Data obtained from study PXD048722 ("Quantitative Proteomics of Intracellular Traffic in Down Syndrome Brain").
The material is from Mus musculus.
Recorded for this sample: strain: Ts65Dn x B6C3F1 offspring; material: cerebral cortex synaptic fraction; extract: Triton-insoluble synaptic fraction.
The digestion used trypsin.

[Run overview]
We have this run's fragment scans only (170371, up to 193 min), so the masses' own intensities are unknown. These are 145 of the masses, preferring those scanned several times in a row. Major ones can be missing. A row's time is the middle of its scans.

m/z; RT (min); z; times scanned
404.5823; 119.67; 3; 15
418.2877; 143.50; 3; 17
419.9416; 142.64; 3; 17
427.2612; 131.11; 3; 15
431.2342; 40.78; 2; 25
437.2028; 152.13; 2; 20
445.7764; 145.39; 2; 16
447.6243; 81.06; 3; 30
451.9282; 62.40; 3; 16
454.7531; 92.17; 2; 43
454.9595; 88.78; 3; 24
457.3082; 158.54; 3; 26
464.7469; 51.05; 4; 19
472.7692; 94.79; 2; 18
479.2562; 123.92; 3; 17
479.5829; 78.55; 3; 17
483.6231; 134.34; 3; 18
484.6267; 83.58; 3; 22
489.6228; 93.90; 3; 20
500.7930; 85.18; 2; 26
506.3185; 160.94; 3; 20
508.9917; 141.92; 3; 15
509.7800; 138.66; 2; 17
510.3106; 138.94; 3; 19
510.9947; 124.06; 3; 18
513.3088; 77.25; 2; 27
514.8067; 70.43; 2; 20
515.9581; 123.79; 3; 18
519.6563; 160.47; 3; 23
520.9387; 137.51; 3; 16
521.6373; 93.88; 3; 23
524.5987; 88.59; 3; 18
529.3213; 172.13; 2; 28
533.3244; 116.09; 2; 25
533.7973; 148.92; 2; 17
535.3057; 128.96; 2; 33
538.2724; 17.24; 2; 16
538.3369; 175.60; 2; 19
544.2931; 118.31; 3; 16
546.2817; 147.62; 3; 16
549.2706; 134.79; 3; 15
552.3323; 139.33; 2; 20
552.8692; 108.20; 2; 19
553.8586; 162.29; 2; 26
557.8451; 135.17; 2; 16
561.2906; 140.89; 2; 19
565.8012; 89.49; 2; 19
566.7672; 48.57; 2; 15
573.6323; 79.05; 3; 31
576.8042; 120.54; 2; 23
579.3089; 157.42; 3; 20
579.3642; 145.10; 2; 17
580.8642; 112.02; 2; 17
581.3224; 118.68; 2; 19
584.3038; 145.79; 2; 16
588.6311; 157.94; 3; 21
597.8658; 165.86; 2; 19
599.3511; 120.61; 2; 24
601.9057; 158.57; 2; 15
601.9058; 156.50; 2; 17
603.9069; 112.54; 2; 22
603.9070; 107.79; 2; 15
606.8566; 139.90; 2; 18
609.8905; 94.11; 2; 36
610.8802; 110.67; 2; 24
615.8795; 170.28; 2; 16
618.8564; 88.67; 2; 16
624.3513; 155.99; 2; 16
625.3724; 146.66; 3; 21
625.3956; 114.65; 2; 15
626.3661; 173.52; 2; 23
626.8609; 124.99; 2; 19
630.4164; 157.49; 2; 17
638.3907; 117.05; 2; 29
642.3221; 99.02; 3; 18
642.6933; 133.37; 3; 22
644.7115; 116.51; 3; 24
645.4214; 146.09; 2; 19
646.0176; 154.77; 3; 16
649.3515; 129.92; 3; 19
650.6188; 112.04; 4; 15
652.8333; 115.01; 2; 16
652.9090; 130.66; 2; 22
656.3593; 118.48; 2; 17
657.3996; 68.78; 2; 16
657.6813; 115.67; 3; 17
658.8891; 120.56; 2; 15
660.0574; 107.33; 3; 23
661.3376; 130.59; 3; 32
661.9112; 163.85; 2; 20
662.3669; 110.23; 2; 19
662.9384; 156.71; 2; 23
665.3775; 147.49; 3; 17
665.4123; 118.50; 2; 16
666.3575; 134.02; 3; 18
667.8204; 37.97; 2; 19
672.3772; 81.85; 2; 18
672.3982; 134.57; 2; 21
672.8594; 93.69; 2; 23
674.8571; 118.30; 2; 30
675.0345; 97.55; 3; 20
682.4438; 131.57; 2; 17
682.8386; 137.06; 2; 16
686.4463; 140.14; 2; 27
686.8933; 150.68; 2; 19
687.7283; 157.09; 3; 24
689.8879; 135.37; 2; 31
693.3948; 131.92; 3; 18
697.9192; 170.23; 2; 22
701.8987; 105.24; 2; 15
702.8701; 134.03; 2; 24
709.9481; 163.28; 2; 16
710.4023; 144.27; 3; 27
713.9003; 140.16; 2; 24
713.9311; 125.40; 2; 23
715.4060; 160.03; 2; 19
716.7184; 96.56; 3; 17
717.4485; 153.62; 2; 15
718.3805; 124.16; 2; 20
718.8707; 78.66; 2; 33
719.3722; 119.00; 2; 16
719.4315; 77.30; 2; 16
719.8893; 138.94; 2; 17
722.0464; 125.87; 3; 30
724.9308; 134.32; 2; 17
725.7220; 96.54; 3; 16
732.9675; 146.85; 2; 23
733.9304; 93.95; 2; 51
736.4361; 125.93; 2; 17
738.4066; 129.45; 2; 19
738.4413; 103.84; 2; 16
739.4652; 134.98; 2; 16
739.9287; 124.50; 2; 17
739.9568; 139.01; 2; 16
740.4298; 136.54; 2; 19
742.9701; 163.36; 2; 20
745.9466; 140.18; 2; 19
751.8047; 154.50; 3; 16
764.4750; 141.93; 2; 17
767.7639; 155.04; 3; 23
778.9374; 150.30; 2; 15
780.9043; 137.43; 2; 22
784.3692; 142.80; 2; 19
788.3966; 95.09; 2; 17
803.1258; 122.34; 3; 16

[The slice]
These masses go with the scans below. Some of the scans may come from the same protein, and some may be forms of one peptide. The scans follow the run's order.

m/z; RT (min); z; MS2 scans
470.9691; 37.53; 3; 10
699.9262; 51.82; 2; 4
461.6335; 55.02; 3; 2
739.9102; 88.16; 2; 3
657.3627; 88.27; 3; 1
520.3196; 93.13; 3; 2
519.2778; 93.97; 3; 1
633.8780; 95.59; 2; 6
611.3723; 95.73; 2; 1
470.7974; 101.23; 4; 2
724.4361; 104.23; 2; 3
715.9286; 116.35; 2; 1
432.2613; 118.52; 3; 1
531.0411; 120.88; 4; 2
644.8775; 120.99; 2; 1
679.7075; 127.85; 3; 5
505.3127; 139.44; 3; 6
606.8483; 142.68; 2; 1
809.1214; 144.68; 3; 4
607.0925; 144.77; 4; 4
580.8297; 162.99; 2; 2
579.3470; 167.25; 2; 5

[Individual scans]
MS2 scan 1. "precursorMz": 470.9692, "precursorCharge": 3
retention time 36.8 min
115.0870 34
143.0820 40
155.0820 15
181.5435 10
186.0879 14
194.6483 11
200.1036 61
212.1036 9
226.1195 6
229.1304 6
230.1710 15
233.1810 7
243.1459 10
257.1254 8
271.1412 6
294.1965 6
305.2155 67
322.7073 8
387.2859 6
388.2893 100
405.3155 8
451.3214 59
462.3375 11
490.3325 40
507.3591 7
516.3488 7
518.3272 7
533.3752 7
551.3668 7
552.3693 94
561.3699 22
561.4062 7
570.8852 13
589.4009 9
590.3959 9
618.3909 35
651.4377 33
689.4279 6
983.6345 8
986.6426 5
Sequences that fit: {"AAGAGK[+304.2071]VTK[+304.2071]": "99%"}
Peak annotations:
115.0870 34 = a2
143.0820 40 = b2
155.0820 15 = unassigned
181.5435 10 = unassigned
186.0879 14 = internal-GAG
194.6483 11 = unassigned
200.1036 61 = b3
212.1036 9 = unassigned
226.1195 6 = unassigned
229.1304 6 = unassigned
230.1710 15 = unassigned
233.1810 7 = unassigned
243.1459 10 = a4
257.1254 8 = internal-AGAG
271.1412 6 = b4
294.1965 6 = unassigned
305.2155 67 = whole tag
322.7073 8 = unassigned
387.2859 6 = unassigned
388.2893 100 = unassigned
405.3155 8 = unassigned
451.3214 59 = y1
462.3375 11 = internal-GK[+304.2071]-CO
490.3325 40 = internal-GK[+304.2071]
507.3591 7 = unassigned
516.3488 7 = unassigned
518.3272 7 = unassigned
533.3752 7 = unassigned
551.3668 7 = unassigned
552.3693 94 = y2
561.3699 22 = internal-AGK[+304.2071]
561.4062 7 = unassigned
570.8852 13 = y5^2+
589.4009 9 = internal-GK[+304.2071]V
590.3959 9 = unassigned
618.3909 35 = internal-GAGK[+304.2071]
651.4377 33 = y3
689.4279 6 = unassigned
983.6345 8 = unassigned
986.6426 5 = unassigned

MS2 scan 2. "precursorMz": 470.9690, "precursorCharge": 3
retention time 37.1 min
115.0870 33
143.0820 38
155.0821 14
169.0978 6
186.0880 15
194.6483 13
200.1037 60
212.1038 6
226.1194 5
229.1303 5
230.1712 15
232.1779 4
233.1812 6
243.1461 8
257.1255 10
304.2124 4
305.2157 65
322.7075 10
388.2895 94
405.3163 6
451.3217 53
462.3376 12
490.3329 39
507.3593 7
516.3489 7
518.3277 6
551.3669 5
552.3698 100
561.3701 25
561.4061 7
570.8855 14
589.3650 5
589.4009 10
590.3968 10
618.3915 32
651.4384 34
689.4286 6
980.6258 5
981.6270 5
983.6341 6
Same precursor as scan 1 and at about the same time. The peaks in common include that scan's b2, b3, y1, y2, y3 and y5^2+.
Sequences that fit: {"AAGAGK[+304.2071]VTK[+304.2071]": "99%"}
Peak annotations:
115.0870 33 = a2
143.0820 38 = b2
155.0821 14 = unassigned
169.0978 6 = unassigned
186.0880 15 = internal-GAG
194.6483 13 = unassigned
200.1037 60 = b3
212.1038 6 = unassigned
226.1194 5 = unassigned
229.1303 5 = unassigned
230.1712 15 = unassigned
232.1779 4 = unassigned
233.1812 6 = unassigned
243.1461 8 = unassigned
257.1255 10 = internal-AGAG
304.2124 4 = unassigned
305.2157 65 = whole tag
322.7075 10 = unassigned
388.2895 94 = unassigned
405.3163 6 = unassigned
451.3217 53 = y1
462.3376 12 = internal-GK[+304.2071]-CO
490.3329 39 = internal-GK[+304.2071]
507.3593 7 = unassigned
516.3489 7 = unassigned
518.3277 6 = unassigned
551.3669 5 = unassigned
552.3698 100 = y2
561.3701 25 = internal-AGK[+304.2071]
561.4061 7 = unassigned
570.8855 14 = y5^2+
589.3650 5 = unassigned
589.4009 10 = internal-GK[+304.2071]V
590.3968 10 = unassigned
618.3915 32 = internal-GAGK[+304.2071]
651.4384 34 = y3
689.4286 6 = unassigned
980.6258 5 = unassigned
981.6270 5 = unassigned
983.6341 6 = unassigned

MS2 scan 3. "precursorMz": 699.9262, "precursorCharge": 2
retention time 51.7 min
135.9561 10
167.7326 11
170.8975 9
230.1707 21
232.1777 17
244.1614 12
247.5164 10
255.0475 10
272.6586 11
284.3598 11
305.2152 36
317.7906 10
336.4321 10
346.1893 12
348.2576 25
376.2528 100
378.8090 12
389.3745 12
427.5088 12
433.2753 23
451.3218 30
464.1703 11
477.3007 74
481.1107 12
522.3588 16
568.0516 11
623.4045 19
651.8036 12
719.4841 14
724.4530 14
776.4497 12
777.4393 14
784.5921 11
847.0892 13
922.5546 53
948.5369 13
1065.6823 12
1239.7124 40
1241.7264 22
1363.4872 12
Sequences that fit: {"[+304.2071]-ATPTTTAK[+304.2071]": "99%"}
Peak annotations:
135.9561 10 = unassigned
167.7326 11 = unassigned
170.8975 9 = unassigned
230.1707 21 = unassigned
232.1777 17 = unassigned
244.1614 12 = unassigned
247.5164 10 = unassigned
255.0475 10 = unassigned
272.6586 11 = unassigned
284.3598 11 = unassigned
305.2152 36 = whole tag
317.7906 10 = unassigned
336.4321 10 = unassigned
346.1893 12 = unassigned
348.2576 25 = a1
376.2528 100 = b1
378.8090 12 = unassigned
389.3745 12 = unassigned
427.5088 12 = unassigned
433.2753 23 = unassigned
451.3218 30 = y1
464.1703 11 = unassigned
477.3007 74 = b2
481.1107 12 = unassigned
522.3588 16 = y2
568.0516 11 = unassigned
623.4045 19 = y3
651.8036 12 = unassigned
719.4841 14 = unassigned
724.4530 14 = y4
776.4497 12 = b5
777.4393 14 = unassigned
784.5921 11 = unassigned
847.0892 13 = unassigned
922.5546 53 = y6
948.5369 13 = b7
1065.6823 12 = unassigned
1239.7124 40 = unassigned
1241.7264 22 = unassigned
1363.4872 12 = unassigned

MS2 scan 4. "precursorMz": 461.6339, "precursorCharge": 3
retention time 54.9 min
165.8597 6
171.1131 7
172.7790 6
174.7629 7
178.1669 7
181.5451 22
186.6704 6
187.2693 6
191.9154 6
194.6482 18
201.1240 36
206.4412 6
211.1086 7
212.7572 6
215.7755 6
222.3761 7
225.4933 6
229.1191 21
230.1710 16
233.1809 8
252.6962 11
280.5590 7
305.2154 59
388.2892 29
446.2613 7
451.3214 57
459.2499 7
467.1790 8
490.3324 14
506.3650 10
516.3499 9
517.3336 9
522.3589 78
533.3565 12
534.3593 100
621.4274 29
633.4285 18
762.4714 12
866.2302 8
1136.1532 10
Sequences that fit: {"TK[+304.2071]VEVAK[+304.2071]": "99%"}
Peak annotations:
165.8597 6 = unassigned
171.1131 7 = internal-VA
172.7790 6 = unassigned
174.7629 7 = unassigned
178.1669 7 = unassigned
181.5451 22 = unassigned
186.6704 6 = unassigned
187.2693 6 = unassigned
191.9154 6 = unassigned
194.6482 18 = unassigned
201.1240 36 = internal-VE-CO
206.4412 6 = unassigned
211.1086 7 = internal-VE-H2O
212.7572 6 = unassigned
215.7755 6 = unassigned
222.3761 7 = unassigned
225.4933 6 = unassigned
229.1191 21 = internal-VE
230.1710 16 = unassigned
233.1809 8 = unassigned
252.6962 11 = unassigned
280.5590 7 = unassigned
305.2154 59 = whole tag
388.2892 29 = unassigned
446.2613 7 = unassigned
451.3214 57 = y1
459.2499 7 = unassigned
467.1790 8 = unassigned
490.3324 14 = unassigned
506.3650 10 = a2
516.3499 9 = b2-H2O
517.3336 9 = b2-NH3
522.3589 78 = y2
533.3565 12 = unassigned
534.3593 100 = b2
621.4274 29 = y3
633.4285 18 = b3
762.4714 12 = b4
866.2302 8 = unassigned
1136.1532 10 = unassigned

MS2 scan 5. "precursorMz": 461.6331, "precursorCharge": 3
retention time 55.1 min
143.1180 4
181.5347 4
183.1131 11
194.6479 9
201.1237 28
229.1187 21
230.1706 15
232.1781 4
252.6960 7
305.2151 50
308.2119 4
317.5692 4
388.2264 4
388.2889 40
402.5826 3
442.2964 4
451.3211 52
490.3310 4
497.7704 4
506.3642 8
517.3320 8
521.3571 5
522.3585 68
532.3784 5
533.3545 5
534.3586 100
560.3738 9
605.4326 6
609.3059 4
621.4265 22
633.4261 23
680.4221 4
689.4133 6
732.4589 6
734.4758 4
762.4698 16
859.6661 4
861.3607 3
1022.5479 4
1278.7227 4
Same precursor as scan 4 and at about the same time. The peaks in common include that scan's b2, b3, b4, y1, y2 and y3.
Sequences that fit: {"TK[+304.2071]VEVAK[+304.2071]": "99%"}
Peak annotations:
143.1180 4 = unassigned
181.5347 4 = unassigned
183.1131 11 = unassigned
194.6479 9 = unassigned
201.1237 28 = internal-VE-CO
229.1187 21 = internal-VE
230.1706 15 = unassigned
232.1781 4 = unassigned
252.6960 7 = unassigned
305.2151 50 = whole tag
308.2119 4 = b3-H2O^2+
317.5692 4 = unassigned
388.2264 4 = unassigned
388.2889 40 = unassigned
402.5826 3 = unassigned
442.2964 4 = unassigned
451.3211 52 = y1
490.3310 4 = unassigned
497.7704 4 = unassigned
506.3642 8 = a2
517.3320 8 = b2-NH3
521.3571 5 = unassigned
522.3585 68 = y2
532.3784 5 = internal-K[+304.2071]V
533.3545 5 = unassigned
534.3586 100 = b2
560.3738 9 = unassigned
605.4326 6 = a3
609.3059 4 = unassigned
621.4265 22 = y3
633.4261 23 = b3
680.4221 4 = unassigned
689.4133 6 = unassigned
732.4589 6 = y4-H2O
734.4758 4 = a4
762.4698 16 = b4
859.6661 4 = unassigned
861.3607 3 = unassigned
1022.5479 4 = unassigned
1278.7227 4 = unassigned

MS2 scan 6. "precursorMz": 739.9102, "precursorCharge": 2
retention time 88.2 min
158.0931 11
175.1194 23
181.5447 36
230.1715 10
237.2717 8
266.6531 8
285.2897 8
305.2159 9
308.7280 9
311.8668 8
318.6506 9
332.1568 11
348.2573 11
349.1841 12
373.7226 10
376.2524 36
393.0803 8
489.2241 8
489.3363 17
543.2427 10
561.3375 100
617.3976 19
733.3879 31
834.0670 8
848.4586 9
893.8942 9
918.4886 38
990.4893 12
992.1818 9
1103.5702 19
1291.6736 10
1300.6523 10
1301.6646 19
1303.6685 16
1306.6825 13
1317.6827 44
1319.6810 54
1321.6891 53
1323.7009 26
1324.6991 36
Sequences that fit: {"[+304.2071]-ALQEGDLVSSR": "99%"}
Peak annotations:
158.0931 11 = y1-NH3
175.1194 23 = y1
181.5447 36 = unassigned
230.1715 10 = unassigned
237.2717 8 = unassigned
266.6531 8 = unassigned
285.2897 8 = unassigned
305.2159 9 = whole tag
308.7280 9 = unassigned
311.8668 8 = unassigned
318.6506 9 = unassigned
332.1568 11 = y3-NH3
348.2573 11 = a1
349.1841 12 = y3
373.7226 10 = unassigned
376.2524 36 = b1
393.0803 8 = unassigned
489.2241 8 = unassigned
489.3363 17 = b2
543.2427 10 = unassigned
561.3375 100 = y5
617.3976 19 = b3
733.3879 31 = y7
834.0670 8 = unassigned
848.4586 9 = unassigned
893.8942 9 = unassigned
918.4886 38 = b6
990.4893 12 = y9
992.1818 9 = unassigned
1103.5702 19 = y10
1291.6736 10 = unassigned
1300.6523 10 = unassigned
1301.6646 19 = unassigned
1303.6685 16 = unassigned
1306.6825 13 = unassigned
1317.6827 44 = unassigned
1319.6810 54 = unassigned
1321.6891 53 = unassigned
1323.7009 26 = unassigned
1324.6991 36 = unassigned

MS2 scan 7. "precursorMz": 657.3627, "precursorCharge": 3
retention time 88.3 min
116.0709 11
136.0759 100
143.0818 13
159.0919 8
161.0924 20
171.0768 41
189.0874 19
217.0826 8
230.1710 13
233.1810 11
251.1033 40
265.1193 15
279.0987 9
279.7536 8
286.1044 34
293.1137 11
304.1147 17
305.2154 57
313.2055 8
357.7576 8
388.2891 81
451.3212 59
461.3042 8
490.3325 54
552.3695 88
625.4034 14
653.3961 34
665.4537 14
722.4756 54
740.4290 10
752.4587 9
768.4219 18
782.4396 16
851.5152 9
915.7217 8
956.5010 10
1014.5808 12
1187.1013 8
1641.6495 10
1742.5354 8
Sequences that fit: {"STDYGK[+304.2071]YEGLTK[+304.2071]": "99%"}
Peak annotations:
116.0709 11 = unassigned
136.0759 100 = immonium Y
143.0818 13 = unassigned
159.0919 8 = unassigned
161.0924 20 = a2
171.0768 41 = b2-H2O
189.0874 19 = b2
217.0826 8 = internal-TD
230.1710 13 = unassigned
233.1810 11 = unassigned
251.1033 40 = internal-DY-CO
265.1193 15 = internal-YE-CO
279.0987 9 = internal-DY
279.7536 8 = unassigned
286.1044 34 = b3-H2O
293.1137 11 = internal-YE
304.1147 17 = b3
305.2154 57 = whole tag
313.2055 8 = unassigned
357.7576 8 = unassigned
388.2891 81 = unassigned
451.3212 59 = y1
461.3042 8 = unassigned
490.3325 54 = internal-GK[+304.2071]
552.3695 88 = y2
625.4034 14 = unassigned
653.3961 34 = internal-YGK[+304.2071]
665.4537 14 = y3
722.4756 54 = y4
740.4290 10 = unassigned
752.4587 9 = y8^2+
768.4219 18 = internal-DYGK[+304.2071]
782.4396 16 = internal-GK[+304.2071]YE
851.5152 9 = y5
915.7217 8 = unassigned
956.5010 10 = b6
1014.5808 12 = y6
1187.1013 8 = unassigned
1641.6495 10 = unassigned
1742.5354 8 = unassigned

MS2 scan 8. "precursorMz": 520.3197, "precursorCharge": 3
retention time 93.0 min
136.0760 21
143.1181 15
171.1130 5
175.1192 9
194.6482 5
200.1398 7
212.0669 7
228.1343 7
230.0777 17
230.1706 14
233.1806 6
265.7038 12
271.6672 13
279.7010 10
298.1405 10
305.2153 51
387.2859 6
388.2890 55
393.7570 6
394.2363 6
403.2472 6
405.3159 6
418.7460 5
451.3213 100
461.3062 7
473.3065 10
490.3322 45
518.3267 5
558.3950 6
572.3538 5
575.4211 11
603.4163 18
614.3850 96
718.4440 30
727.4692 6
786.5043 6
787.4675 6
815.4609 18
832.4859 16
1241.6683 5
Sequences that fit: {"K[+304.2071]GLDNLYK[+304.2071]": "80%", "[+304.2071]-KGLDNLYK[+304.2071]": "15%"}
Positional isomers that this scan does not fully resolve.
Peak annotations for the leading candidate:
136.0760 21 = immonium Y
143.1181 15 = internal-GL-CO
171.1130 5 = internal-GL
175.1192 9 = unassigned
194.6482 5 = unassigned
200.1398 7 = internal-NL-CO
212.0669 7 = unassigned
228.1343 7 = internal-NL
230.0777 17 = internal-DN
230.1706 14 = unassigned
233.1806 6 = unassigned
265.7038 12 = unassigned
271.6672 13 = unassigned
279.7010 10 = unassigned
298.1405 10 = unassigned
305.2153 51 = whole tag
387.2859 6 = unassigned
388.2890 55 = unassigned
393.7570 6 = unassigned
394.2363 6 = unassigned
403.2472 6 = unassigned
405.3159 6 = a1
418.7460 5 = unassigned
451.3213 100 = y1
461.3062 7 = unassigned
473.3065 10 = b2-NH3
490.3322 45 = b2
518.3267 5 = unassigned
558.3950 6 = unassigned
572.3538 5 = unassigned
575.4211 11 = a3
603.4163 18 = b3
614.3850 96 = y2
718.4440 30 = b4
727.4692 6 = y3
786.5043 6 = unassigned
787.4675 6 = unassigned
815.4609 18 = b5-NH3
832.4859 16 = b5
1241.6683 5 = unassigned

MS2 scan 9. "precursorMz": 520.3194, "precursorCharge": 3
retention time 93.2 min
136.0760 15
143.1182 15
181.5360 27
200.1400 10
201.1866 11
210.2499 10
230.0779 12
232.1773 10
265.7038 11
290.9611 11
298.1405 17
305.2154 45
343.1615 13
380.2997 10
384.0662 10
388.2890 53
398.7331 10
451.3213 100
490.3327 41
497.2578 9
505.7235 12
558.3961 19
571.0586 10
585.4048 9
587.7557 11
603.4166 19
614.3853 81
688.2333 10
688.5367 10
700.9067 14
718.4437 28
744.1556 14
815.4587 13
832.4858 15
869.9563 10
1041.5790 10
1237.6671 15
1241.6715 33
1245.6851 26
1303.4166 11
Sequences that fit: {"K[+304.2071]GLDNLYK[+304.2071]": "95%"}
Peak annotations:
136.0760 15 = immonium Y
143.1182 15 = unassigned
181.5360 27 = unassigned
200.1400 10 = unassigned
201.1866 11 = unassigned
210.2499 10 = unassigned
230.0779 12 = unassigned
232.1773 10 = unassigned
265.7038 11 = unassigned
290.9611 11 = unassigned
298.1405 17 = unassigned
305.2154 45 = whole tag
343.1615 13 = internal-LDN
380.2997 10 = unassigned
384.0662 10 = unassigned
388.2890 53 = unassigned
398.7331 10 = unassigned
451.3213 100 = y1
490.3327 41 = b2
497.2578 9 = unassigned
505.7235 12 = unassigned
558.3961 19 = unassigned
571.0586 10 = unassigned
585.4048 9 = b3-H2O
587.7557 11 = unassigned
603.4166 19 = b3
614.3853 81 = y2
688.2333 10 = unassigned
688.5367 10 = unassigned
700.9067 14 = unassigned
718.4437 28 = b4
744.1556 14 = unassigned
815.4587 13 = b5-NH3
832.4858 15 = b5
869.9563 10 = unassigned
1041.5790 10 = unassigned
1237.6671 15 = unassigned
1241.6715 33 = unassigned
1245.6851 26 = unassigned
1303.4166 11 = unassigned

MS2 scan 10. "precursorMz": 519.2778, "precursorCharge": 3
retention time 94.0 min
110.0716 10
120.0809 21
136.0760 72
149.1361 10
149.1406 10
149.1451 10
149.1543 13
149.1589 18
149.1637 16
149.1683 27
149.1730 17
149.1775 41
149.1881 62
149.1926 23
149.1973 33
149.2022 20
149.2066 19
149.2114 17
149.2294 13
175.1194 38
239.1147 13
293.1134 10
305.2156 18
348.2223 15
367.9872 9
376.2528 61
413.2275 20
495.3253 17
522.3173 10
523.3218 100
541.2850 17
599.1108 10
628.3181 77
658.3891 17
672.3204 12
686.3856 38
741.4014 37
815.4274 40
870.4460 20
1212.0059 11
Sequences that fit: {"[+304.2071]-AFYELSQTHR": "99%"}
Peak annotations:
110.0716 10 = immonium H
120.0809 21 = immonium F
136.0760 72 = immonium Y
149.1361 10 = unassigned
149.1406 10 = unassigned
149.1451 10 = unassigned
149.1543 13 = unassigned
149.1589 18 = unassigned
149.1637 16 = unassigned
149.1683 27 = unassigned
149.1730 17 = unassigned
149.1775 41 = unassigned
149.1881 62 = unassigned
149.1926 23 = unassigned
149.1973 33 = unassigned
149.2022 20 = unassigned
149.2066 19 = unassigned
149.2114 17 = unassigned
149.2294 13 = unassigned
175.1194 38 = y1
239.1147 13 = internal-TH
293.1134 10 = internal-YE
305.2156 18 = whole tag
348.2223 15 = unassigned
367.9872 9 = unassigned
376.2528 61 = b1
413.2275 20 = y3
495.3253 17 = a2
522.3173 10 = unassigned
523.3218 100 = b2
541.2850 17 = y4
599.1108 10 = unassigned
628.3181 77 = y5
658.3891 17 = a3
672.3204 12 = unassigned
686.3856 38 = b3
741.4014 37 = y6
815.4274 40 = b4
870.4460 20 = y7
1212.0059 11 = unassigned

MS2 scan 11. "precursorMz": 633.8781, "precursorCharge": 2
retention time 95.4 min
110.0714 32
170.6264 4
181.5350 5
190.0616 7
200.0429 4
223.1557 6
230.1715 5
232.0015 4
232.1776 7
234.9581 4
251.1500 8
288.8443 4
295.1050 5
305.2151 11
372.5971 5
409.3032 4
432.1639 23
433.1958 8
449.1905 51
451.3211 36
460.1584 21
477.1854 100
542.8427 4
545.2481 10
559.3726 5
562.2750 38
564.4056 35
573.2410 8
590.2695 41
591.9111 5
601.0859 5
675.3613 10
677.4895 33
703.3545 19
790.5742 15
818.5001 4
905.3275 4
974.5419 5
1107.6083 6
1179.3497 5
Sequences that fit: {"[+42.0106]-NHPAQLIK[+304.2071]": "40%", "another sequence or form": "60%"}
Peak annotations:
110.0714 32 = immonium H
170.6264 4 = unassigned
181.5350 5 = unassigned
190.0616 7 = unassigned
200.0429 4 = unassigned
223.1557 6 = unassigned
230.1715 5 = unassigned
232.0015 4 = unassigned
232.1776 7 = unassigned
234.9581 4 = unassigned
251.1500 8 = unassigned
288.8443 4 = unassigned
295.1050 5 = unassigned
305.2151 11 = whole tag
372.5971 5 = unassigned
409.3032 4 = unassigned
432.1639 23 = unassigned
433.1958 8 = unassigned
449.1905 51 = unassigned
451.3211 36 = y1
460.1584 21 = unassigned
477.1854 100 = unassigned
542.8427 4 = unassigned
545.2481 10 = unassigned
559.3726 5 = unassigned
562.2750 38 = a5
564.4056 35 = y2
573.2410 8 = b5-NH3
590.2695 41 = b5
591.9111 5 = unassigned
601.0859 5 = unassigned
675.3613 10 = a6
677.4895 33 = y3
703.3545 19 = b6
790.5742 15 = unassigned
818.5001 4 = unassigned
905.3275 4 = unassigned
974.5419 5 = unassigned
1107.6083 6 = unassigned
1179.3497 5 = unassigned

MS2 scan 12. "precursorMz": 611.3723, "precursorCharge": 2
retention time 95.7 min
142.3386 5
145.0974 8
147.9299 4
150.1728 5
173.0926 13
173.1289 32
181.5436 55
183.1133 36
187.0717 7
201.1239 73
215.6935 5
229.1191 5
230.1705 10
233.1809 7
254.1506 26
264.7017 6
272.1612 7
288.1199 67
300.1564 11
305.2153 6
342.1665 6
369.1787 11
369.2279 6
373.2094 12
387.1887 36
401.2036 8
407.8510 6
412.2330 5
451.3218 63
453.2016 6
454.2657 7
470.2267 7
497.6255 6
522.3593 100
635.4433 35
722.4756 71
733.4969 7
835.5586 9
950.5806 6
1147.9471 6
Sequences that fit: {"VTADLSLAK[+304.2071]": "70%", "VTADISLAK[+304.2071]": "25%"}
The I/L forms fit the peaks equally well.
Peak annotations for the leading candidate:
142.3386 5 = unassigned
145.0974 8 = internal-TA-CO
147.9299 4 = unassigned
150.1728 5 = unassigned
173.0926 13 = internal-TA
173.1289 32 = a2
181.5436 55 = unassigned
183.1133 36 = b2-H2O
187.0717 7 = internal-AD
201.1239 73 = b2
215.6935 5 = unassigned
229.1191 5 = internal-DL
230.1705 10 = unassigned
233.1809 7 = unassigned
254.1506 26 = b3-H2O
264.7017 6 = unassigned
272.1612 7 = b3
288.1199 67 = internal-TAD
300.1564 11 = internal-ADL
305.2153 6 = whole tag
342.1665 6 = unassigned
369.1787 11 = b4-H2O
369.2279 6 = unassigned
373.2094 12 = unassigned
387.1887 36 = b4
401.2036 8 = internal-TADL
407.8510 6 = unassigned
412.2330 5 = unassigned
451.3218 63 = y1
453.2016 6 = unassigned
454.2657 7 = unassigned
470.2267 7 = unassigned
497.6255 6 = unassigned
522.3593 100 = y2
635.4433 35 = y3
722.4756 71 = y4
733.4969 7 = unassigned
835.5586 9 = y5
950.5806 6 = y6
1147.9471 6 = unassigned

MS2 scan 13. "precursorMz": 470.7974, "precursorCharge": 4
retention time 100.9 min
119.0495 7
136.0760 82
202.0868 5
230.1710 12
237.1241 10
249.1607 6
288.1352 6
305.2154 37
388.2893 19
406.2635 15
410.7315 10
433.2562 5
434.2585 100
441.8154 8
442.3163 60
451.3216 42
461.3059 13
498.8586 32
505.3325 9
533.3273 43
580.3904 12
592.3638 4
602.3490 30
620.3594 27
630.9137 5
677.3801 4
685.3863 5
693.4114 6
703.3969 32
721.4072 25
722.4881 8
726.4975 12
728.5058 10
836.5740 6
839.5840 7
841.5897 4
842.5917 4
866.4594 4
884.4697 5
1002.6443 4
Sequences that fit: {"[+304.2071]-EVSTYIK[+304.2071]K[+304.2071]": "99%"}
Peak annotations:
119.0495 7 = unassigned
136.0760 82 = immonium Y
202.0868 5 = unassigned
230.1710 12 = unassigned
237.1241 10 = unassigned
249.1607 6 = unassigned
288.1352 6 = unassigned
305.2154 37 = whole tag
388.2893 19 = unassigned
406.2635 15 = a1
410.7315 10 = unassigned
433.2562 5 = unassigned
434.2585 100 = b1
441.8154 8 = unassigned
442.3163 60 = y2^2+
451.3216 42 = y1
461.3059 13 = unassigned
498.8586 32 = y3^2+
505.3325 9 = a2
533.3273 43 = b2
580.3904 12 = y4^2+
592.3638 4 = a3
602.3490 30 = b3-H2O
620.3594 27 = b3
630.9137 5 = y5^2+
677.3801 4 = unassigned
685.3863 5 = unassigned
693.4114 6 = a4
703.3969 32 = b4-H2O
721.4072 25 = b4
722.4881 8 = unassigned
726.4975 12 = unassigned
728.5058 10 = unassigned
836.5740 6 = unassigned
839.5840 7 = unassigned
841.5897 4 = unassigned
842.5917 4 = unassigned
866.4594 4 = b5-H2O
884.4697 5 = b5
1002.6443 4 = unassigned

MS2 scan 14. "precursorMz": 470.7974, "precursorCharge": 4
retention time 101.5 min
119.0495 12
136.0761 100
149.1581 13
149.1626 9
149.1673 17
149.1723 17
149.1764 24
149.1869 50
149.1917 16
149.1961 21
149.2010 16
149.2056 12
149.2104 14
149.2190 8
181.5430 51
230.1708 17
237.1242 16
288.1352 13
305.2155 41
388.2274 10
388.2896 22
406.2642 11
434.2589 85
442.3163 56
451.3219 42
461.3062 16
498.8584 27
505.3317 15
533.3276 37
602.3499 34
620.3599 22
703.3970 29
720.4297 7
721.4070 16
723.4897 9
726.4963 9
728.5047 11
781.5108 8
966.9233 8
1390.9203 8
Same precursor as scan 13. Shared peaks include that scan's b1, b2, b3, b4, y1, y2^2+ and y3^2+.
Sequences that fit: {"[+304.2071]-EVSTYIK[+304.2071]K[+304.2071]": "99%"}
Peak annotations:
119.0495 12 = unassigned
136.0761 100 = immonium Y
149.1581 13 = unassigned
149.1626 9 = unassigned
149.1673 17 = unassigned
149.1723 17 = unassigned
149.1764 24 = unassigned
149.1869 50 = unassigned
149.1917 16 = unassigned
149.1961 21 = unassigned
149.2010 16 = unassigned
149.2056 12 = unassigned
149.2104 14 = unassigned
149.2190 8 = unassigned
181.5430 51 = unassigned
230.1708 17 = unassigned
237.1242 16 = unassigned
288.1352 13 = unassigned
305.2155 41 = whole tag
388.2274 10 = unassigned
388.2896 22 = unassigned
406.2642 11 = a1
434.2589 85 = b1
442.3163 56 = y2^2+
451.3219 42 = y1
461.3062 16 = unassigned
498.8584 27 = y3^2+
505.3317 15 = a2
533.3276 37 = b2
602.3499 34 = b3-H2O
620.3599 22 = b3
703.3970 29 = b4-H2O
720.4297 7 = unassigned
721.4070 16 = b4
723.4897 9 = unassigned
726.4963 9 = unassigned
728.5047 11 = unassigned
781.5108 8 = unassigned
966.9233 8 = unassigned
1390.9203 8 = unassigned

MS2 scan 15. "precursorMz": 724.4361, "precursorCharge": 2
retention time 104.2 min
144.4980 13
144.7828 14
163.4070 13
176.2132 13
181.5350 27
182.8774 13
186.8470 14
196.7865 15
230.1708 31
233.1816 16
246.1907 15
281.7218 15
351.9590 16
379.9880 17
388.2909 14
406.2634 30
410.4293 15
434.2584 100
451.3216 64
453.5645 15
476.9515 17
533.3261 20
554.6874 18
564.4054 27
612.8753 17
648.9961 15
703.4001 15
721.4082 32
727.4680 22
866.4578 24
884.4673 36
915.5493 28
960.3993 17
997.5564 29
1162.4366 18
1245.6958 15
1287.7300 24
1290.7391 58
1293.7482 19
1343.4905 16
Compared with scan 13, the neutral mass is about 432.30 Da lighter. Recurring here: that scan's b1, b2, b4, b5 and y1.
Sequences that fit: {"[+304.2071]-EVSTYIK[+304.2071]": "99%"}
Peak annotations:
144.4980 13 = unassigned
144.7828 14 = unassigned
163.4070 13 = unassigned
176.2132 13 = unassigned
181.5350 27 = unassigned
182.8774 13 = unassigned
186.8470 14 = unassigned
196.7865 15 = unassigned
230.1708 31 = unassigned
233.1816 16 = unassigned
246.1907 15 = unassigned
281.7218 15 = unassigned
351.9590 16 = unassigned
379.9880 17 = unassigned
388.2909 14 = unassigned
406.2634 30 = a1
410.4293 15 = unassigned
434.2584 100 = b1
451.3216 64 = y1
453.5645 15 = unassigned
476.9515 17 = unassigned
533.3261 20 = b2
554.6874 18 = unassigned
564.4054 27 = y2
612.8753 17 = unassigned
648.9961 15 = unassigned
703.4001 15 = b4-H2O
721.4082 32 = b4
727.4680 22 = y3
866.4578 24 = b5-H2O
884.4673 36 = b5
915.5493 28 = y5
960.3993 17 = unassigned
997.5564 29 = b6
1162.4366 18 = unassigned
1245.6958 15 = unassigned
1287.7300 24 = unassigned
1290.7391 58 = unassigned
1293.7482 19 = unassigned
1343.4905 16 = unassigned

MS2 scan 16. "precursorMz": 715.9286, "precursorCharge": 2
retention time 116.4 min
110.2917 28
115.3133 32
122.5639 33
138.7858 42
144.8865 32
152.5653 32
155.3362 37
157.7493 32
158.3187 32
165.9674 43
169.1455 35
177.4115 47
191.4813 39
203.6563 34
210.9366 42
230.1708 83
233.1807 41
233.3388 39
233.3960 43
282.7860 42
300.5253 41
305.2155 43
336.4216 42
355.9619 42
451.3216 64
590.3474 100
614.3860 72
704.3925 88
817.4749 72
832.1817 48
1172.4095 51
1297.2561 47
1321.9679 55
Against scan 9, the neutral mass is about 128.09 Da lighter. Shared peaks include that scan's y1 and y2. Moved by the same mass: scan 9's b4 to 590.3474 (b3 here), b5 to 704.3925 (b4 here).
Sequences that fit: {"[+304.2071]-GLDNLYK[+304.2071]": "85%", "[+304.2071]-GLDNIYK[+304.2071]": "5%"}
The I/L forms fit the peaks equally well.
Peak annotations for the leading candidate:
110.2917 28 = unassigned
115.3133 32 = unassigned
122.5639 33 = unassigned
138.7858 42 = unassigned
144.8865 32 = unassigned
152.5653 32 = unassigned
155.3362 37 = unassigned
157.7493 32 = unassigned
158.3187 32 = unassigned
165.9674 43 = unassigned
169.1455 35 = unassigned
177.4115 47 = unassigned
191.4813 39 = unassigned
203.6563 34 = unassigned
210.9366 42 = unassigned
230.1708 83 = unassigned
233.1807 41 = unassigned
233.3388 39 = unassigned
233.3960 43 = unassigned
282.7860 42 = unassigned
300.5253 41 = unassigned
305.2155 43 = whole tag
336.4216 42 = unassigned
355.9619 42 = unassigned
451.3216 64 = y1
590.3474 100 = b3
614.3860 72 = y2
704.3925 88 = b4
817.4749 72 = b5
832.1817 48 = unassigned
1172.4095 51 = unassigned
1297.2561 47 = unassigned
1321.9679 55 = unassigned

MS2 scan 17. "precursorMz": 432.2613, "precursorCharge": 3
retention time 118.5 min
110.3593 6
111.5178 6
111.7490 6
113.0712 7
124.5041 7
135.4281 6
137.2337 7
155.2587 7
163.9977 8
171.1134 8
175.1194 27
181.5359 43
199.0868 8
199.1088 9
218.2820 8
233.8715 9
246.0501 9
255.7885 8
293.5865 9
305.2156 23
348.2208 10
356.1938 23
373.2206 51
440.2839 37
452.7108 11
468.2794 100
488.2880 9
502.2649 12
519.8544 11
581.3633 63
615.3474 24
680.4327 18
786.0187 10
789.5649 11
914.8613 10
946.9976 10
Sequences that fit: {"[+304.2071]-YIVIEPTR": "99%"}
Peak annotations:
110.3593 6 = unassigned
111.5178 6 = unassigned
111.7490 6 = unassigned
113.0712 7 = unassigned
124.5041 7 = unassigned
135.4281 6 = unassigned
137.2337 7 = unassigned
155.2587 7 = unassigned
163.9977 8 = unassigned
171.1134 8 = internal-PT-CO
175.1194 27 = y1
181.5359 43 = unassigned
199.0868 8 = unassigned
199.1088 9 = internal-PT
218.2820 8 = unassigned
233.8715 9 = unassigned
246.0501 9 = unassigned
255.7885 8 = unassigned
293.5865 9 = unassigned
305.2156 23 = whole tag
348.2208 10 = unassigned
356.1938 23 = y3-NH3
373.2206 51 = y3
440.2839 37 = a1
452.7108 11 = unassigned
468.2794 100 = b1
488.2880 9 = unassigned
502.2649 12 = y4
519.8544 11 = unassigned
581.3633 63 = b2
615.3474 24 = y5
680.4327 18 = b3
786.0187 10 = unassigned
789.5649 11 = unassigned
914.8613 10 = unassigned
946.9976 10 = unassigned

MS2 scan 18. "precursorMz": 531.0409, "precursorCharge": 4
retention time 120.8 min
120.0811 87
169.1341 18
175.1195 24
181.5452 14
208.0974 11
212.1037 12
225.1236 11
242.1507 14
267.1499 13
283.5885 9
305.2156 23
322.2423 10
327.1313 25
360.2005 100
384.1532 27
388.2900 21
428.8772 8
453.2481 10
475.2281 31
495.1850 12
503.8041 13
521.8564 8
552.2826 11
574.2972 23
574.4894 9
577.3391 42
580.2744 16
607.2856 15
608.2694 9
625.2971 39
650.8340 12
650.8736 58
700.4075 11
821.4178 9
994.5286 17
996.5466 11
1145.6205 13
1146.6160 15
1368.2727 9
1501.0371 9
Sequences that fit: {"IQPNDGPVFFK[+304.2071]VDGQR": "99%"}
Peak annotations:
120.0811 87 = immonium F
169.1341 18 = unassigned
175.1195 24 = y1
181.5452 14 = unassigned
208.0974 11 = unassigned
212.1037 12 = internal-PN
225.1236 11 = b2-NH3
242.1507 14 = b2
267.1499 13 = unassigned
283.5885 9 = unassigned
305.2156 23 = whole tag
322.2423 10 = unassigned
327.1313 25 = internal-PND
360.2005 100 = y3
384.1532 27 = internal-PNDG
388.2900 21 = unassigned
428.8772 8 = unassigned
453.2481 10 = b4
475.2281 31 = y4
495.1850 12 = unassigned
503.8041 13 = y6^2+
521.8564 8 = unassigned
552.2826 11 = unassigned
574.2972 23 = y5
574.4894 9 = unassigned
577.3391 42 = y7^2+
580.2744 16 = internal-PNDGPV
607.2856 15 = b6-H2O
608.2694 9 = b6-NH3
625.2971 39 = b6
650.8340 12 = unassigned
650.8736 58 = y8^2+
700.4075 11 = y9^2+
821.4178 9 = b8
994.5286 17 = unassigned
996.5466 11 = unassigned
1145.6205 13 = unassigned
1146.6160 15 = unassigned
1368.2727 9 = unassigned
1501.0371 9 = unassigned

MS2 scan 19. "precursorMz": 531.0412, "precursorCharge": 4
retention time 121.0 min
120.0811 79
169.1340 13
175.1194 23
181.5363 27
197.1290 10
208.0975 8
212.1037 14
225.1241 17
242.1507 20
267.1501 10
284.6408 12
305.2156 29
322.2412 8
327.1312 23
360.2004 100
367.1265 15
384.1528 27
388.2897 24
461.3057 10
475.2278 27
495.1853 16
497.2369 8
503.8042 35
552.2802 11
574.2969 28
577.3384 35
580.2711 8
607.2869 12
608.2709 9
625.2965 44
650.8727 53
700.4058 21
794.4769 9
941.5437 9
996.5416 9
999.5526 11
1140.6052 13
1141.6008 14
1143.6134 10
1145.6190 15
The same precursor as scan 18 and at about the same time. Shared peaks include scan 18's y1, y3, y4, y5, y6^2+, y7^2+, y8^2+ and y9^2+.
Sequences that fit: {"IQPNDGPVFFK[+304.2071]VDGQR": "99%"}
Peak annotations:
120.0811 79 = immonium F
169.1340 13 = internal-PV-CO
175.1194 23 = y1
181.5363 27 = unassigned
197.1290 10 = internal-PV
208.0975 8 = unassigned
212.1037 14 = internal-PN
225.1241 17 = b2-NH3
242.1507 20 = b2
267.1501 10 = unassigned
284.6408 12 = unassigned
305.2156 29 = whole tag
322.2412 8 = unassigned
327.1312 23 = internal-PND
360.2004 100 = y3
367.1265 15 = unassigned
384.1528 27 = internal-PNDG
388.2897 24 = unassigned
461.3057 10 = unassigned
475.2278 27 = y4
495.1853 16 = unassigned
497.2369 8 = unassigned
503.8042 35 = y6^2+
552.2802 11 = unassigned
574.2969 28 = y5
577.3384 35 = y7^2+
580.2711 8 = internal-PNDGPV
607.2869 12 = b6-H2O
608.2709 9 = b6-NH3
625.2965 44 = b6
650.8727 53 = y8^2+
700.4058 21 = y9^2+
794.4769 9 = internal-FK[+304.2071]VD
941.5437 9 = unassigned
996.5416 9 = unassigned
999.5526 11 = unassigned
1140.6052 13 = unassigned
1141.6008 14 = unassigned
1143.6134 10 = unassigned
1145.6190 15 = unassigned

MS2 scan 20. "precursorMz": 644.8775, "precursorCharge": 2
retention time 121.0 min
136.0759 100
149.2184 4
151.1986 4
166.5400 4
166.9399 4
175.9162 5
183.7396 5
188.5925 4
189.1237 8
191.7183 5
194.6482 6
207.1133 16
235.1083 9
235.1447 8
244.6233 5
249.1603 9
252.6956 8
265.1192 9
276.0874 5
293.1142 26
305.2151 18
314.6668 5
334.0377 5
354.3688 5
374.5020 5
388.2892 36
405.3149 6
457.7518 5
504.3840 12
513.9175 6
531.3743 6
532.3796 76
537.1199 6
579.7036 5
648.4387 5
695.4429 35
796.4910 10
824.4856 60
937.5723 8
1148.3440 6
Sequences that fit: {"K[+304.2071]VYELYAV": "60%", "another sequence or form": "40%"}
Peak annotations:
136.0759 100 = immonium Y
149.2184 4 = unassigned
151.1986 4 = unassigned
166.5400 4 = unassigned
166.9399 4 = unassigned
175.9162 5 = unassigned
183.7396 5 = unassigned
188.5925 4 = unassigned
189.1237 8 = y2
191.7183 5 = unassigned
194.6482 6 = unassigned
207.1133 16 = internal-YA-CO
235.1083 9 = internal-YA
235.1447 8 = unassigned
244.6233 5 = unassigned
249.1603 9 = unassigned
252.6956 8 = unassigned
265.1192 9 = internal-YE-CO
276.0874 5 = unassigned
293.1142 26 = internal-YE
305.2151 18 = whole tag
314.6668 5 = unassigned
334.0377 5 = unassigned
354.3688 5 = unassigned
374.5020 5 = unassigned
388.2892 36 = unassigned
405.3149 6 = a1
457.7518 5 = unassigned
504.3840 12 = a2
513.9175 6 = unassigned
531.3743 6 = unassigned
532.3796 76 = b2
537.1199 6 = unassigned
579.7036 5 = unassigned
648.4387 5 = unassigned
695.4429 35 = b3
796.4910 10 = a4
824.4856 60 = b4
937.5723 8 = b5
1148.3440 6 = unassigned

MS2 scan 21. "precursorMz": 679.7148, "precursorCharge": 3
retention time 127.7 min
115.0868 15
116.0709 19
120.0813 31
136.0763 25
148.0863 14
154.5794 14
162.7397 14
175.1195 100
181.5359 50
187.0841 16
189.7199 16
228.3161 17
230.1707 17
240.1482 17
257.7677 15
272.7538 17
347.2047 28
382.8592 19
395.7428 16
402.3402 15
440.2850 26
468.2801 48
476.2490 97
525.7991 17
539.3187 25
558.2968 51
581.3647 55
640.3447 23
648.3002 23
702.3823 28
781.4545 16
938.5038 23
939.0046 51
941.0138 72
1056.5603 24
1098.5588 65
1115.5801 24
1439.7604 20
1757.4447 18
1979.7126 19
Relative to scan 17, the neutral mass is about 742.36 Da heavier. The peaks in common include scan 17's b1, b2 and y1. Moved by the same mass: scan 17's y3 to 1115.5801 (y10 here).
Sequences that fit: {"[+304.2071]-YIVIEPTRIGDETAR": "99%"}
Peak annotations:
115.0868 15 = unassigned
116.0709 19 = unassigned
120.0813 31 = unassigned
136.0763 25 = immonium Y
148.0863 14 = unassigned
154.5794 14 = unassigned
162.7397 14 = unassigned
175.1195 100 = y1
181.5359 50 = unassigned
187.0841 16 = unassigned
189.7199 16 = unassigned
228.3161 17 = unassigned
230.1707 17 = unassigned
240.1482 17 = unassigned
257.7677 15 = unassigned
272.7538 17 = unassigned
347.2047 28 = y3
382.8592 19 = unassigned
395.7428 16 = unassigned
402.3402 15 = unassigned
440.2850 26 = a1
468.2801 48 = b1
476.2490 97 = y4
525.7991 17 = unassigned
539.3187 25 = unassigned
558.2968 51 = y10^2+
581.3647 55 = b2
640.3447 23 = internal-PTRIGD
648.3002 23 = y6
702.3823 28 = unassigned
781.4545 16 = b11^2+
938.5038 23 = unassigned
939.0046 51 = unassigned
941.0138 72 = unassigned
1056.5603 24 = unassigned
1098.5588 65 = y10-NH3
1115.5801 24 = y10
1439.7604 20 = y13-NH3
1757.4447 18 = unassigned
1979.7126 19 = unassigned

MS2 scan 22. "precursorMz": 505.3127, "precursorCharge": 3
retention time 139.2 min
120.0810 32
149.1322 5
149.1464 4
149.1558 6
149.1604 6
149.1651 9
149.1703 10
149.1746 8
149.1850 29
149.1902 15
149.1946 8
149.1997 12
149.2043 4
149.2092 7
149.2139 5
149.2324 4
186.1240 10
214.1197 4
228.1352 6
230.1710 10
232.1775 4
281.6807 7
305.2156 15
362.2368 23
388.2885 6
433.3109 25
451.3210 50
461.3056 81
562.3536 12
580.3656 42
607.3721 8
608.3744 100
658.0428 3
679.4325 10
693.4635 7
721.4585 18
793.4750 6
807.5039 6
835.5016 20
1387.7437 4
Sequences that fit: {"[+304.2071]-GVFINVEK[+304.2071]": "99%"}
Peak annotations:
120.0810 32 = immonium F
149.1322 5 = unassigned
149.1464 4 = unassigned
149.1558 6 = unassigned
149.1604 6 = unassigned
149.1651 9 = unassigned
149.1703 10 = unassigned
149.1746 8 = unassigned
149.1850 29 = unassigned
149.1902 15 = unassigned
149.1946 8 = unassigned
149.1997 12 = unassigned
149.2043 4 = unassigned
149.2092 7 = unassigned
149.2139 5 = unassigned
149.2324 4 = unassigned
186.1240 10 = internal-NV-CO
214.1197 4 = internal-NV
228.1352 6 = internal-IN
230.1710 10 = unassigned
232.1775 4 = unassigned
281.6807 7 = y2-H2O^2+
305.2156 15 = whole tag
362.2368 23 = b1
388.2885 6 = unassigned
433.3109 25 = a2
451.3210 50 = y1
461.3056 81 = b2
562.3536 12 = y2-H2O
580.3656 42 = y2
607.3721 8 = unassigned
608.3744 100 = b3
658.0428 3 = unassigned
679.4325 10 = y3
693.4635 7 = a4
721.4585 18 = b4
793.4750 6 = y4
807.5039 6 = a5
835.5016 20 = b5
1387.7437 4 = unassigned

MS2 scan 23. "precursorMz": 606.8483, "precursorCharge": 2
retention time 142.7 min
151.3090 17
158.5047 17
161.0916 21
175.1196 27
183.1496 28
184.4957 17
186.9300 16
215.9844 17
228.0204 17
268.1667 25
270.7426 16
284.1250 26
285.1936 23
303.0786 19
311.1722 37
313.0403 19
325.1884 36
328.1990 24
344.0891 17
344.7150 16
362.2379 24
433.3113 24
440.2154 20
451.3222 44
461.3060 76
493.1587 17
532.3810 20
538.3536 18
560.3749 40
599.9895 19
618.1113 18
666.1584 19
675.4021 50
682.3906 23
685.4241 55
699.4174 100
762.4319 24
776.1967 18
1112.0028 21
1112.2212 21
Sequences that fit: unassigned

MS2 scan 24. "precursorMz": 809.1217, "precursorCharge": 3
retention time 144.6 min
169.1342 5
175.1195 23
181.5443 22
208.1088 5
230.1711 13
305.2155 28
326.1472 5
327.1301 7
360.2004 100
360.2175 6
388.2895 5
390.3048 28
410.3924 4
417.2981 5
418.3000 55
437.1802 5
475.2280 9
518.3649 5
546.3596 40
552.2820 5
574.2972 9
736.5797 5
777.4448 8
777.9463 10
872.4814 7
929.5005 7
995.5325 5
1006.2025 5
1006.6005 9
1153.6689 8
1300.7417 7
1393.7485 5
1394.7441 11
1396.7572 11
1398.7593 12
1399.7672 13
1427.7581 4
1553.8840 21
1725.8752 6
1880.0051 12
Compared with scan 19, this peptide measures about 304.21 Da heavier. Recurring here: that scan's y1, y3, y4 and y5. Moved by the same mass: scan 19's b2 to 546.3596, b6 to 929.5005.
Sequences that fit: {"[+304.2071]-IQPNDGPVFFK[+304.2071]VDGQR": "99%"}
Peak annotations:
169.1342 5 = unassigned
175.1195 23 = y1
181.5443 22 = unassigned
208.1088 5 = unassigned
230.1711 13 = unassigned
305.2155 28 = whole tag
326.1472 5 = unassigned
327.1301 7 = internal-PND
360.2004 100 = y3
360.2175 6 = unassigned
388.2895 5 = unassigned
390.3048 28 = a1
410.3924 4 = unassigned
417.2981 5 = unassigned
418.3000 55 = b1
437.1802 5 = unassigned
475.2280 9 = y4
518.3649 5 = a2
546.3596 40 = b2
552.2820 5 = unassigned
574.2972 9 = y5
736.5797 5 = unassigned
777.4448 8 = y11^2+
777.9463 10 = y11^2+ iso1
872.4814 7 = b5
929.5005 7 = b6
995.5325 5 = y15-H2O^2+
1006.2025 5 = unassigned
1006.6005 9 = y6
1153.6689 8 = y7
1300.7417 7 = y8
1393.7485 5 = unassigned
1394.7441 11 = unassigned
1396.7572 11 = unassigned
1398.7593 12 = unassigned
1399.7672 13 = unassigned
1427.7581 4 = unassigned
1553.8840 21 = y11
1725.8752 6 = unassigned
1880.0051 12 = y14

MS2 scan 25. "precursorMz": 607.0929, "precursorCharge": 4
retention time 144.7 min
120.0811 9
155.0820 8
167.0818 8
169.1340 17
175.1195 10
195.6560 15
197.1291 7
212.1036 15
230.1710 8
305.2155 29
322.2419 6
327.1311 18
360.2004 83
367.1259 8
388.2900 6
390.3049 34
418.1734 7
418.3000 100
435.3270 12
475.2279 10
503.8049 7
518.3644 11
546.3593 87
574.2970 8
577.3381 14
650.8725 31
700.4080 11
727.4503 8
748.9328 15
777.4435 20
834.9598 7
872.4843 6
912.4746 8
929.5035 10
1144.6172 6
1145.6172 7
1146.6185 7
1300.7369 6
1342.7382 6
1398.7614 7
The same neutral mass as scan 24, in a different charge state and at about the same time. Shared peaks include scan 24's b5, b6, y1, y3, y4, y5, y8 and y11^2+.
Sequences that fit: {"[+304.2071]-IQPNDGPVFFK[+304.2071]VDGQR": "99%"}
Peak annotations:
120.0811 9 = immonium F
155.0820 8 = internal-GP
167.0818 8 = unassigned
169.1340 17 = internal-PV-CO
175.1195 10 = y1
195.6560 15 = unassigned
197.1291 7 = internal-PV
212.1036 15 = internal-PN
230.1710 8 = unassigned
305.2155 29 = whole tag
322.2419 6 = unassigned
327.1311 18 = internal-PND
360.2004 83 = y3
367.1259 8 = unassigned
388.2900 6 = unassigned
390.3049 34 = a1
418.1734 7 = unassigned
418.3000 100 = b1
435.3270 12 = unassigned
475.2279 10 = y4
503.8049 7 = y6^2+
518.3644 11 = a2
546.3593 87 = b2
574.2970 8 = y5
577.3381 14 = y7^2+
650.8725 31 = y8^2+
700.4080 11 = y9^2+
727.4503 8 = internal-FFK[+304.2071]
748.9328 15 = y10^2+
777.4435 20 = y11^2+
834.9598 7 = y12^2+
872.4843 6 = b5
912.4746 8 = b6-NH3
929.5035 10 = b6
1144.6172 6 = unassigned
1145.6172 7 = unassigned
1146.6185 7 = unassigned
1300.7369 6 = y8
1342.7382 6 = unassigned
1398.7614 7 = unassigned

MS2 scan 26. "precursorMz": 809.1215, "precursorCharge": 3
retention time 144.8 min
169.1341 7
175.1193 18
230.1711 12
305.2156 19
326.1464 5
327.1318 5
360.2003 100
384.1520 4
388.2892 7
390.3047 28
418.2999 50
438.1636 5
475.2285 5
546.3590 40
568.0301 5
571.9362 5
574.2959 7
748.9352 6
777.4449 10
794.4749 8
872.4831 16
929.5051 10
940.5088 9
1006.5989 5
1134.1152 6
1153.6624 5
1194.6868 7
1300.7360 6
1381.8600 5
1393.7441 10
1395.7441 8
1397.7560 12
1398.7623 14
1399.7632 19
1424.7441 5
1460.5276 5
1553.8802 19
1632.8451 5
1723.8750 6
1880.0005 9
The same neutral mass as scan 25, at another charge and at about the same time. The peaks in common include scan 25's b6, y1, y3, y4, y5, y8, y10^2+ and y11^2+.
Sequences that fit: {"[+304.2071]-IQPNDGPVFFK[+304.2071]VDGQR": "99%"}
Peak annotations:
169.1341 7 = unassigned
175.1193 18 = y1
230.1711 12 = unassigned
305.2156 19 = whole tag
326.1464 5 = unassigned
327.1318 5 = internal-PND
360.2003 100 = y3
384.1520 4 = internal-PNDG
388.2892 7 = unassigned
390.3047 28 = a1
418.2999 50 = b1
438.1636 5 = unassigned
475.2285 5 = y4
546.3590 40 = b2
568.0301 5 = unassigned
571.9362 5 = unassigned
574.2959 7 = y5
748.9352 6 = y10^2+
777.4449 10 = y11^2+
794.4749 8 = internal-FK[+304.2071]VD
872.4831 16 = b5
929.5051 10 = b6
940.5088 9 = y14^2+
1006.5989 5 = y6
1134.1152 6 = unassigned
1153.6624 5 = y7
1194.6868 7 = unassigned
1300.7360 6 = y8
1381.8600 5 = unassigned
1393.7441 10 = unassigned
1395.7441 8 = unassigned
1397.7560 12 = unassigned
1398.7623 14 = unassigned
1399.7632 19 = unassigned
1424.7441 5 = unassigned
1460.5276 5 = unassigned
1553.8802 19 = y11
1632.8451 5 = unassigned
1723.8750 6 = unassigned
1880.0005 9 = y14

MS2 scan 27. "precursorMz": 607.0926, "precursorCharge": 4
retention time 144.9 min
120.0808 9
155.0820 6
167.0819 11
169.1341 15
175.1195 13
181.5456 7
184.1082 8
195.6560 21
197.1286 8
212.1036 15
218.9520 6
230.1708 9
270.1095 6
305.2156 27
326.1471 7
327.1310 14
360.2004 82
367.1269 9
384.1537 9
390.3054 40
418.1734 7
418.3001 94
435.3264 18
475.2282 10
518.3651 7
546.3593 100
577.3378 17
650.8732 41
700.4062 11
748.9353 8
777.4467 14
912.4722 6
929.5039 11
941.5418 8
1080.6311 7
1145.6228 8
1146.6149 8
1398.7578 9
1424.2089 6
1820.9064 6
Same precursor as scan 25 and at about the same time. Recurring here: that scan's y1, y3, y4, y7^2+, y8^2+, y9^2+, y10^2+ and y11^2+.
Sequences that fit: {"[+304.2071]-IQPNDGPVFFK[+304.2071]VDGQR": "99%"}
Peak annotations:
120.0808 9 = immonium F
155.0820 6 = internal-GP
167.0819 11 = unassigned
169.1341 15 = internal-PV-CO
175.1195 13 = y1
181.5456 7 = unassigned
184.1082 8 = internal-PN-CO
195.6560 21 = unassigned
197.1286 8 = internal-PV
212.1036 15 = internal-PN
218.9520 6 = unassigned
230.1708 9 = unassigned
270.1095 6 = internal-DGP
305.2156 27 = whole tag
326.1471 7 = unassigned
327.1310 14 = internal-PND
360.2004 82 = y3
367.1269 9 = unassigned
384.1537 9 = internal-PNDG
390.3054 40 = a1
418.1734 7 = unassigned
418.3001 94 = b1
435.3264 18 = unassigned
475.2282 10 = y4
518.3651 7 = a2
546.3593 100 = b2
577.3378 17 = y7^2+
650.8732 41 = y8^2+
700.4062 11 = y9^2+
748.9353 8 = y10^2+
777.4467 14 = y11^2+
912.4722 6 = b6-NH3
929.5039 11 = b6
941.5418 8 = unassigned
1080.6311 7 = unassigned
1145.6228 8 = unassigned
1146.6149 8 = unassigned
1398.7578 9 = unassigned
1424.2089 6 = unassigned
1820.9064 6 = unassigned

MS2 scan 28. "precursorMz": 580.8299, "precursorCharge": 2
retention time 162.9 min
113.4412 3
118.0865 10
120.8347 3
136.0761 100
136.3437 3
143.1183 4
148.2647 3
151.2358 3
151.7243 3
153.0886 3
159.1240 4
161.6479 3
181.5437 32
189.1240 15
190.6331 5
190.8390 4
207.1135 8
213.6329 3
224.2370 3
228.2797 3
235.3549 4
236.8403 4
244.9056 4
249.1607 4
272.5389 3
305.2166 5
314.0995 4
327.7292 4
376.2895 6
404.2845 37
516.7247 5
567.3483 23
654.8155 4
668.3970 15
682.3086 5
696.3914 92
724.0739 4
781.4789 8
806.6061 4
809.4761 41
Sequences that fit: {"[+304.2071]-VYELYAV": "98%"}
Peak annotations:
113.4412 3 = unassigned
118.0865 10 = y1
120.8347 3 = unassigned
136.0761 100 = immonium Y
136.3437 3 = unassigned
143.1183 4 = unassigned
148.2647 3 = unassigned
151.2358 3 = unassigned
151.7243 3 = unassigned
153.0886 3 = unassigned
159.1240 4 = unassigned
161.6479 3 = unassigned
181.5437 32 = unassigned
189.1240 15 = y2
190.6331 5 = unassigned
190.8390 4 = unassigned
207.1135 8 = unassigned
213.6329 3 = unassigned
224.2370 3 = unassigned
228.2797 3 = unassigned
235.3549 4 = unassigned
236.8403 4 = unassigned
244.9056 4 = unassigned
249.1607 4 = unassigned
272.5389 3 = unassigned
305.2166 5 = whole tag
314.0995 4 = unassigned
327.7292 4 = unassigned
376.2895 6 = a1
404.2845 37 = b1
516.7247 5 = unassigned
567.3483 23 = b2
654.8155 4 = unassigned
668.3970 15 = a3
682.3086 5 = unassigned
696.3914 92 = b3
724.0739 4 = unassigned
781.4789 8 = a4
806.6061 4 = unassigned
809.4761 41 = b4

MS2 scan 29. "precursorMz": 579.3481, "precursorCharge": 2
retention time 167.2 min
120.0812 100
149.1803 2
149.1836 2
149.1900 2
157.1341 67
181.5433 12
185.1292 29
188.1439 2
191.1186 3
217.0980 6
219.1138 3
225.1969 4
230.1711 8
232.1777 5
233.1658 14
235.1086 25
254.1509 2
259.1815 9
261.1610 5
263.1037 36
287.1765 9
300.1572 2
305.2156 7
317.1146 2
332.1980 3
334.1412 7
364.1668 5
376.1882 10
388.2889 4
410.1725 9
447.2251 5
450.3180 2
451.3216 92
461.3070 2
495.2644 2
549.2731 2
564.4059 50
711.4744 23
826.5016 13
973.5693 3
Sequences that fit: {"ALFDFLK[+304.2071]": "98%"}
Peak annotations:
120.0812 100 = immonium F
149.1803 2 = unassigned
149.1836 2 = unassigned
149.1900 2 = unassigned
157.1341 67 = a2
181.5433 12 = unassigned
185.1292 29 = b2
188.1439 2 = unassigned
191.1186 3 = unassigned
217.0980 6 = unassigned
219.1138 3 = unassigned
225.1969 4 = unassigned
230.1711 8 = unassigned
232.1777 5 = unassigned
233.1658 14 = internal-LF-CO
235.1086 25 = internal-FD-CO
254.1509 2 = unassigned
259.1815 9 = unassigned
261.1610 5 = internal-LF
263.1037 36 = internal-FD
287.1765 9 = unassigned
300.1572 2 = unassigned
305.2156 7 = whole tag
317.1146 2 = unassigned
332.1980 3 = b3
334.1412 7 = unassigned
364.1668 5 = unassigned
376.1882 10 = internal-LFD
388.2889 4 = unassigned
410.1725 9 = internal-FDF
447.2251 5 = b4
450.3180 2 = unassigned
451.3216 92 = y1
461.3070 2 = unassigned
495.2644 2 = unassigned
549.2731 2 = unassigned
564.4059 50 = y2
711.4744 23 = y3
826.5016 13 = y4
973.5693 3 = y5

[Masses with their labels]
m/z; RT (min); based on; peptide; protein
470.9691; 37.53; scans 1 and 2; AAGAGK[+304.2071]VTK[+304.2071]; Eef1a1
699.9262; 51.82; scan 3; [+304.2071]-ATPTTTAK[+304.2071]; Cacnb4
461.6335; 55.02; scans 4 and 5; TK[+304.2071]VEVAK[+304.2071]; Pick1
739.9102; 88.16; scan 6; [+304.2071]-ALQEGDLVSSR; Exoc1
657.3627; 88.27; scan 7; STDYGK[+304.2071]YEGLTK[+304.2071]; Exoc1
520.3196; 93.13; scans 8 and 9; K[+304.2071]GLDNLYK[+304.2071]; Exoc1
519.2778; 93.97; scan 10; [+304.2071]-AFYELSQTHR; Pick1
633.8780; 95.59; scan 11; [+42.0106]-NHPAQLIK[+304.2071] (only a guess); Cacnb4, if the peptide is right
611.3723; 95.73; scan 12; VTADLSLAK[+304.2071] (I or L uncertain); Cacnb4 (or a close relative)
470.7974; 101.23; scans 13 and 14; [+304.2071]-EVSTYIK[+304.2071]K[+304.2071]; Eef1a1
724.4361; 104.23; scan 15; [+304.2071]-EVSTYIK[+304.2071]; Eef1a1
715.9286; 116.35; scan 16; [+304.2071]-GLDNLYK[+304.2071]; Exoc1 (or a close relative)
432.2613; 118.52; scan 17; [+304.2071]-YIVIEPTR; Tmem11
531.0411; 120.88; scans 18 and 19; IQPNDGPVFFK[+304.2071]VDGQR; Cnrip1
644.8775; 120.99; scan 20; K[+304.2071]VYELYAV (uncertain); Tmem11, if the peptide is right
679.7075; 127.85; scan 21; [+304.2071]-YIVIEPTRIGDETAR; Tmem11
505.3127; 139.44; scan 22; [+304.2071]-GVFINVEK[+304.2071]; Exoc1
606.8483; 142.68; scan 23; unknown; -
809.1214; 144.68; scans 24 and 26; [+304.2071]-IQPNDGPVFFK[+304.2071]VDGQR; Cnrip1
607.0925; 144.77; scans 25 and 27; [+304.2071]-IQPNDGPVFFK[+304.2071]VDGQR; Cnrip1
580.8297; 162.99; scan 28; [+304.2071]-VYELYAV; Tmem11
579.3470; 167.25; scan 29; ALFDFLK[+304.2071]; Cacnb4 (or a close relative)

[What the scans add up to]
- Scans 1, 2, 13, 14 and 15: 3 peptides of Elongation factor 1-alpha 1 (Eef1a1, P10126). These scans cover residues 173-180 and 445-453 of its 462 residues.
- Scans 3, 12 and 29: 3 peptides of Voltage-dependent L-type calcium channel subunit beta-4 (Cacnb4, Q8R0S4). These scans cover residues 193-200, 240-246 and 258-266 of its 519 residues. 2 of the peptides could also come from a close relative. Scan 11 may belong here too.
- Scans 4, 5 and 10: 2 peptides of PRKCA-binding protein (Pick1, Q62083). These scans cover residues 82-88 and 176-185 of its 416 residues.
- Scans 6, 7, 8, 9, 16 and 22: 5 peptides of Exocyst complex component 1 (Exoc1, Q8R3S6). These scans cover residues 289-299, 397-408, 708-715 and 823-830 of its 894 residues. 1 of the peptides could also come from a close relative.
- Scans 17, 21 and 28: 3 peptides of Transmembrane protein 11, mitochondrial (Tmem11, Q8BK08). These scans cover residues 57-71 and 184-190 of its 190 residues. Scan 20 may belong here too.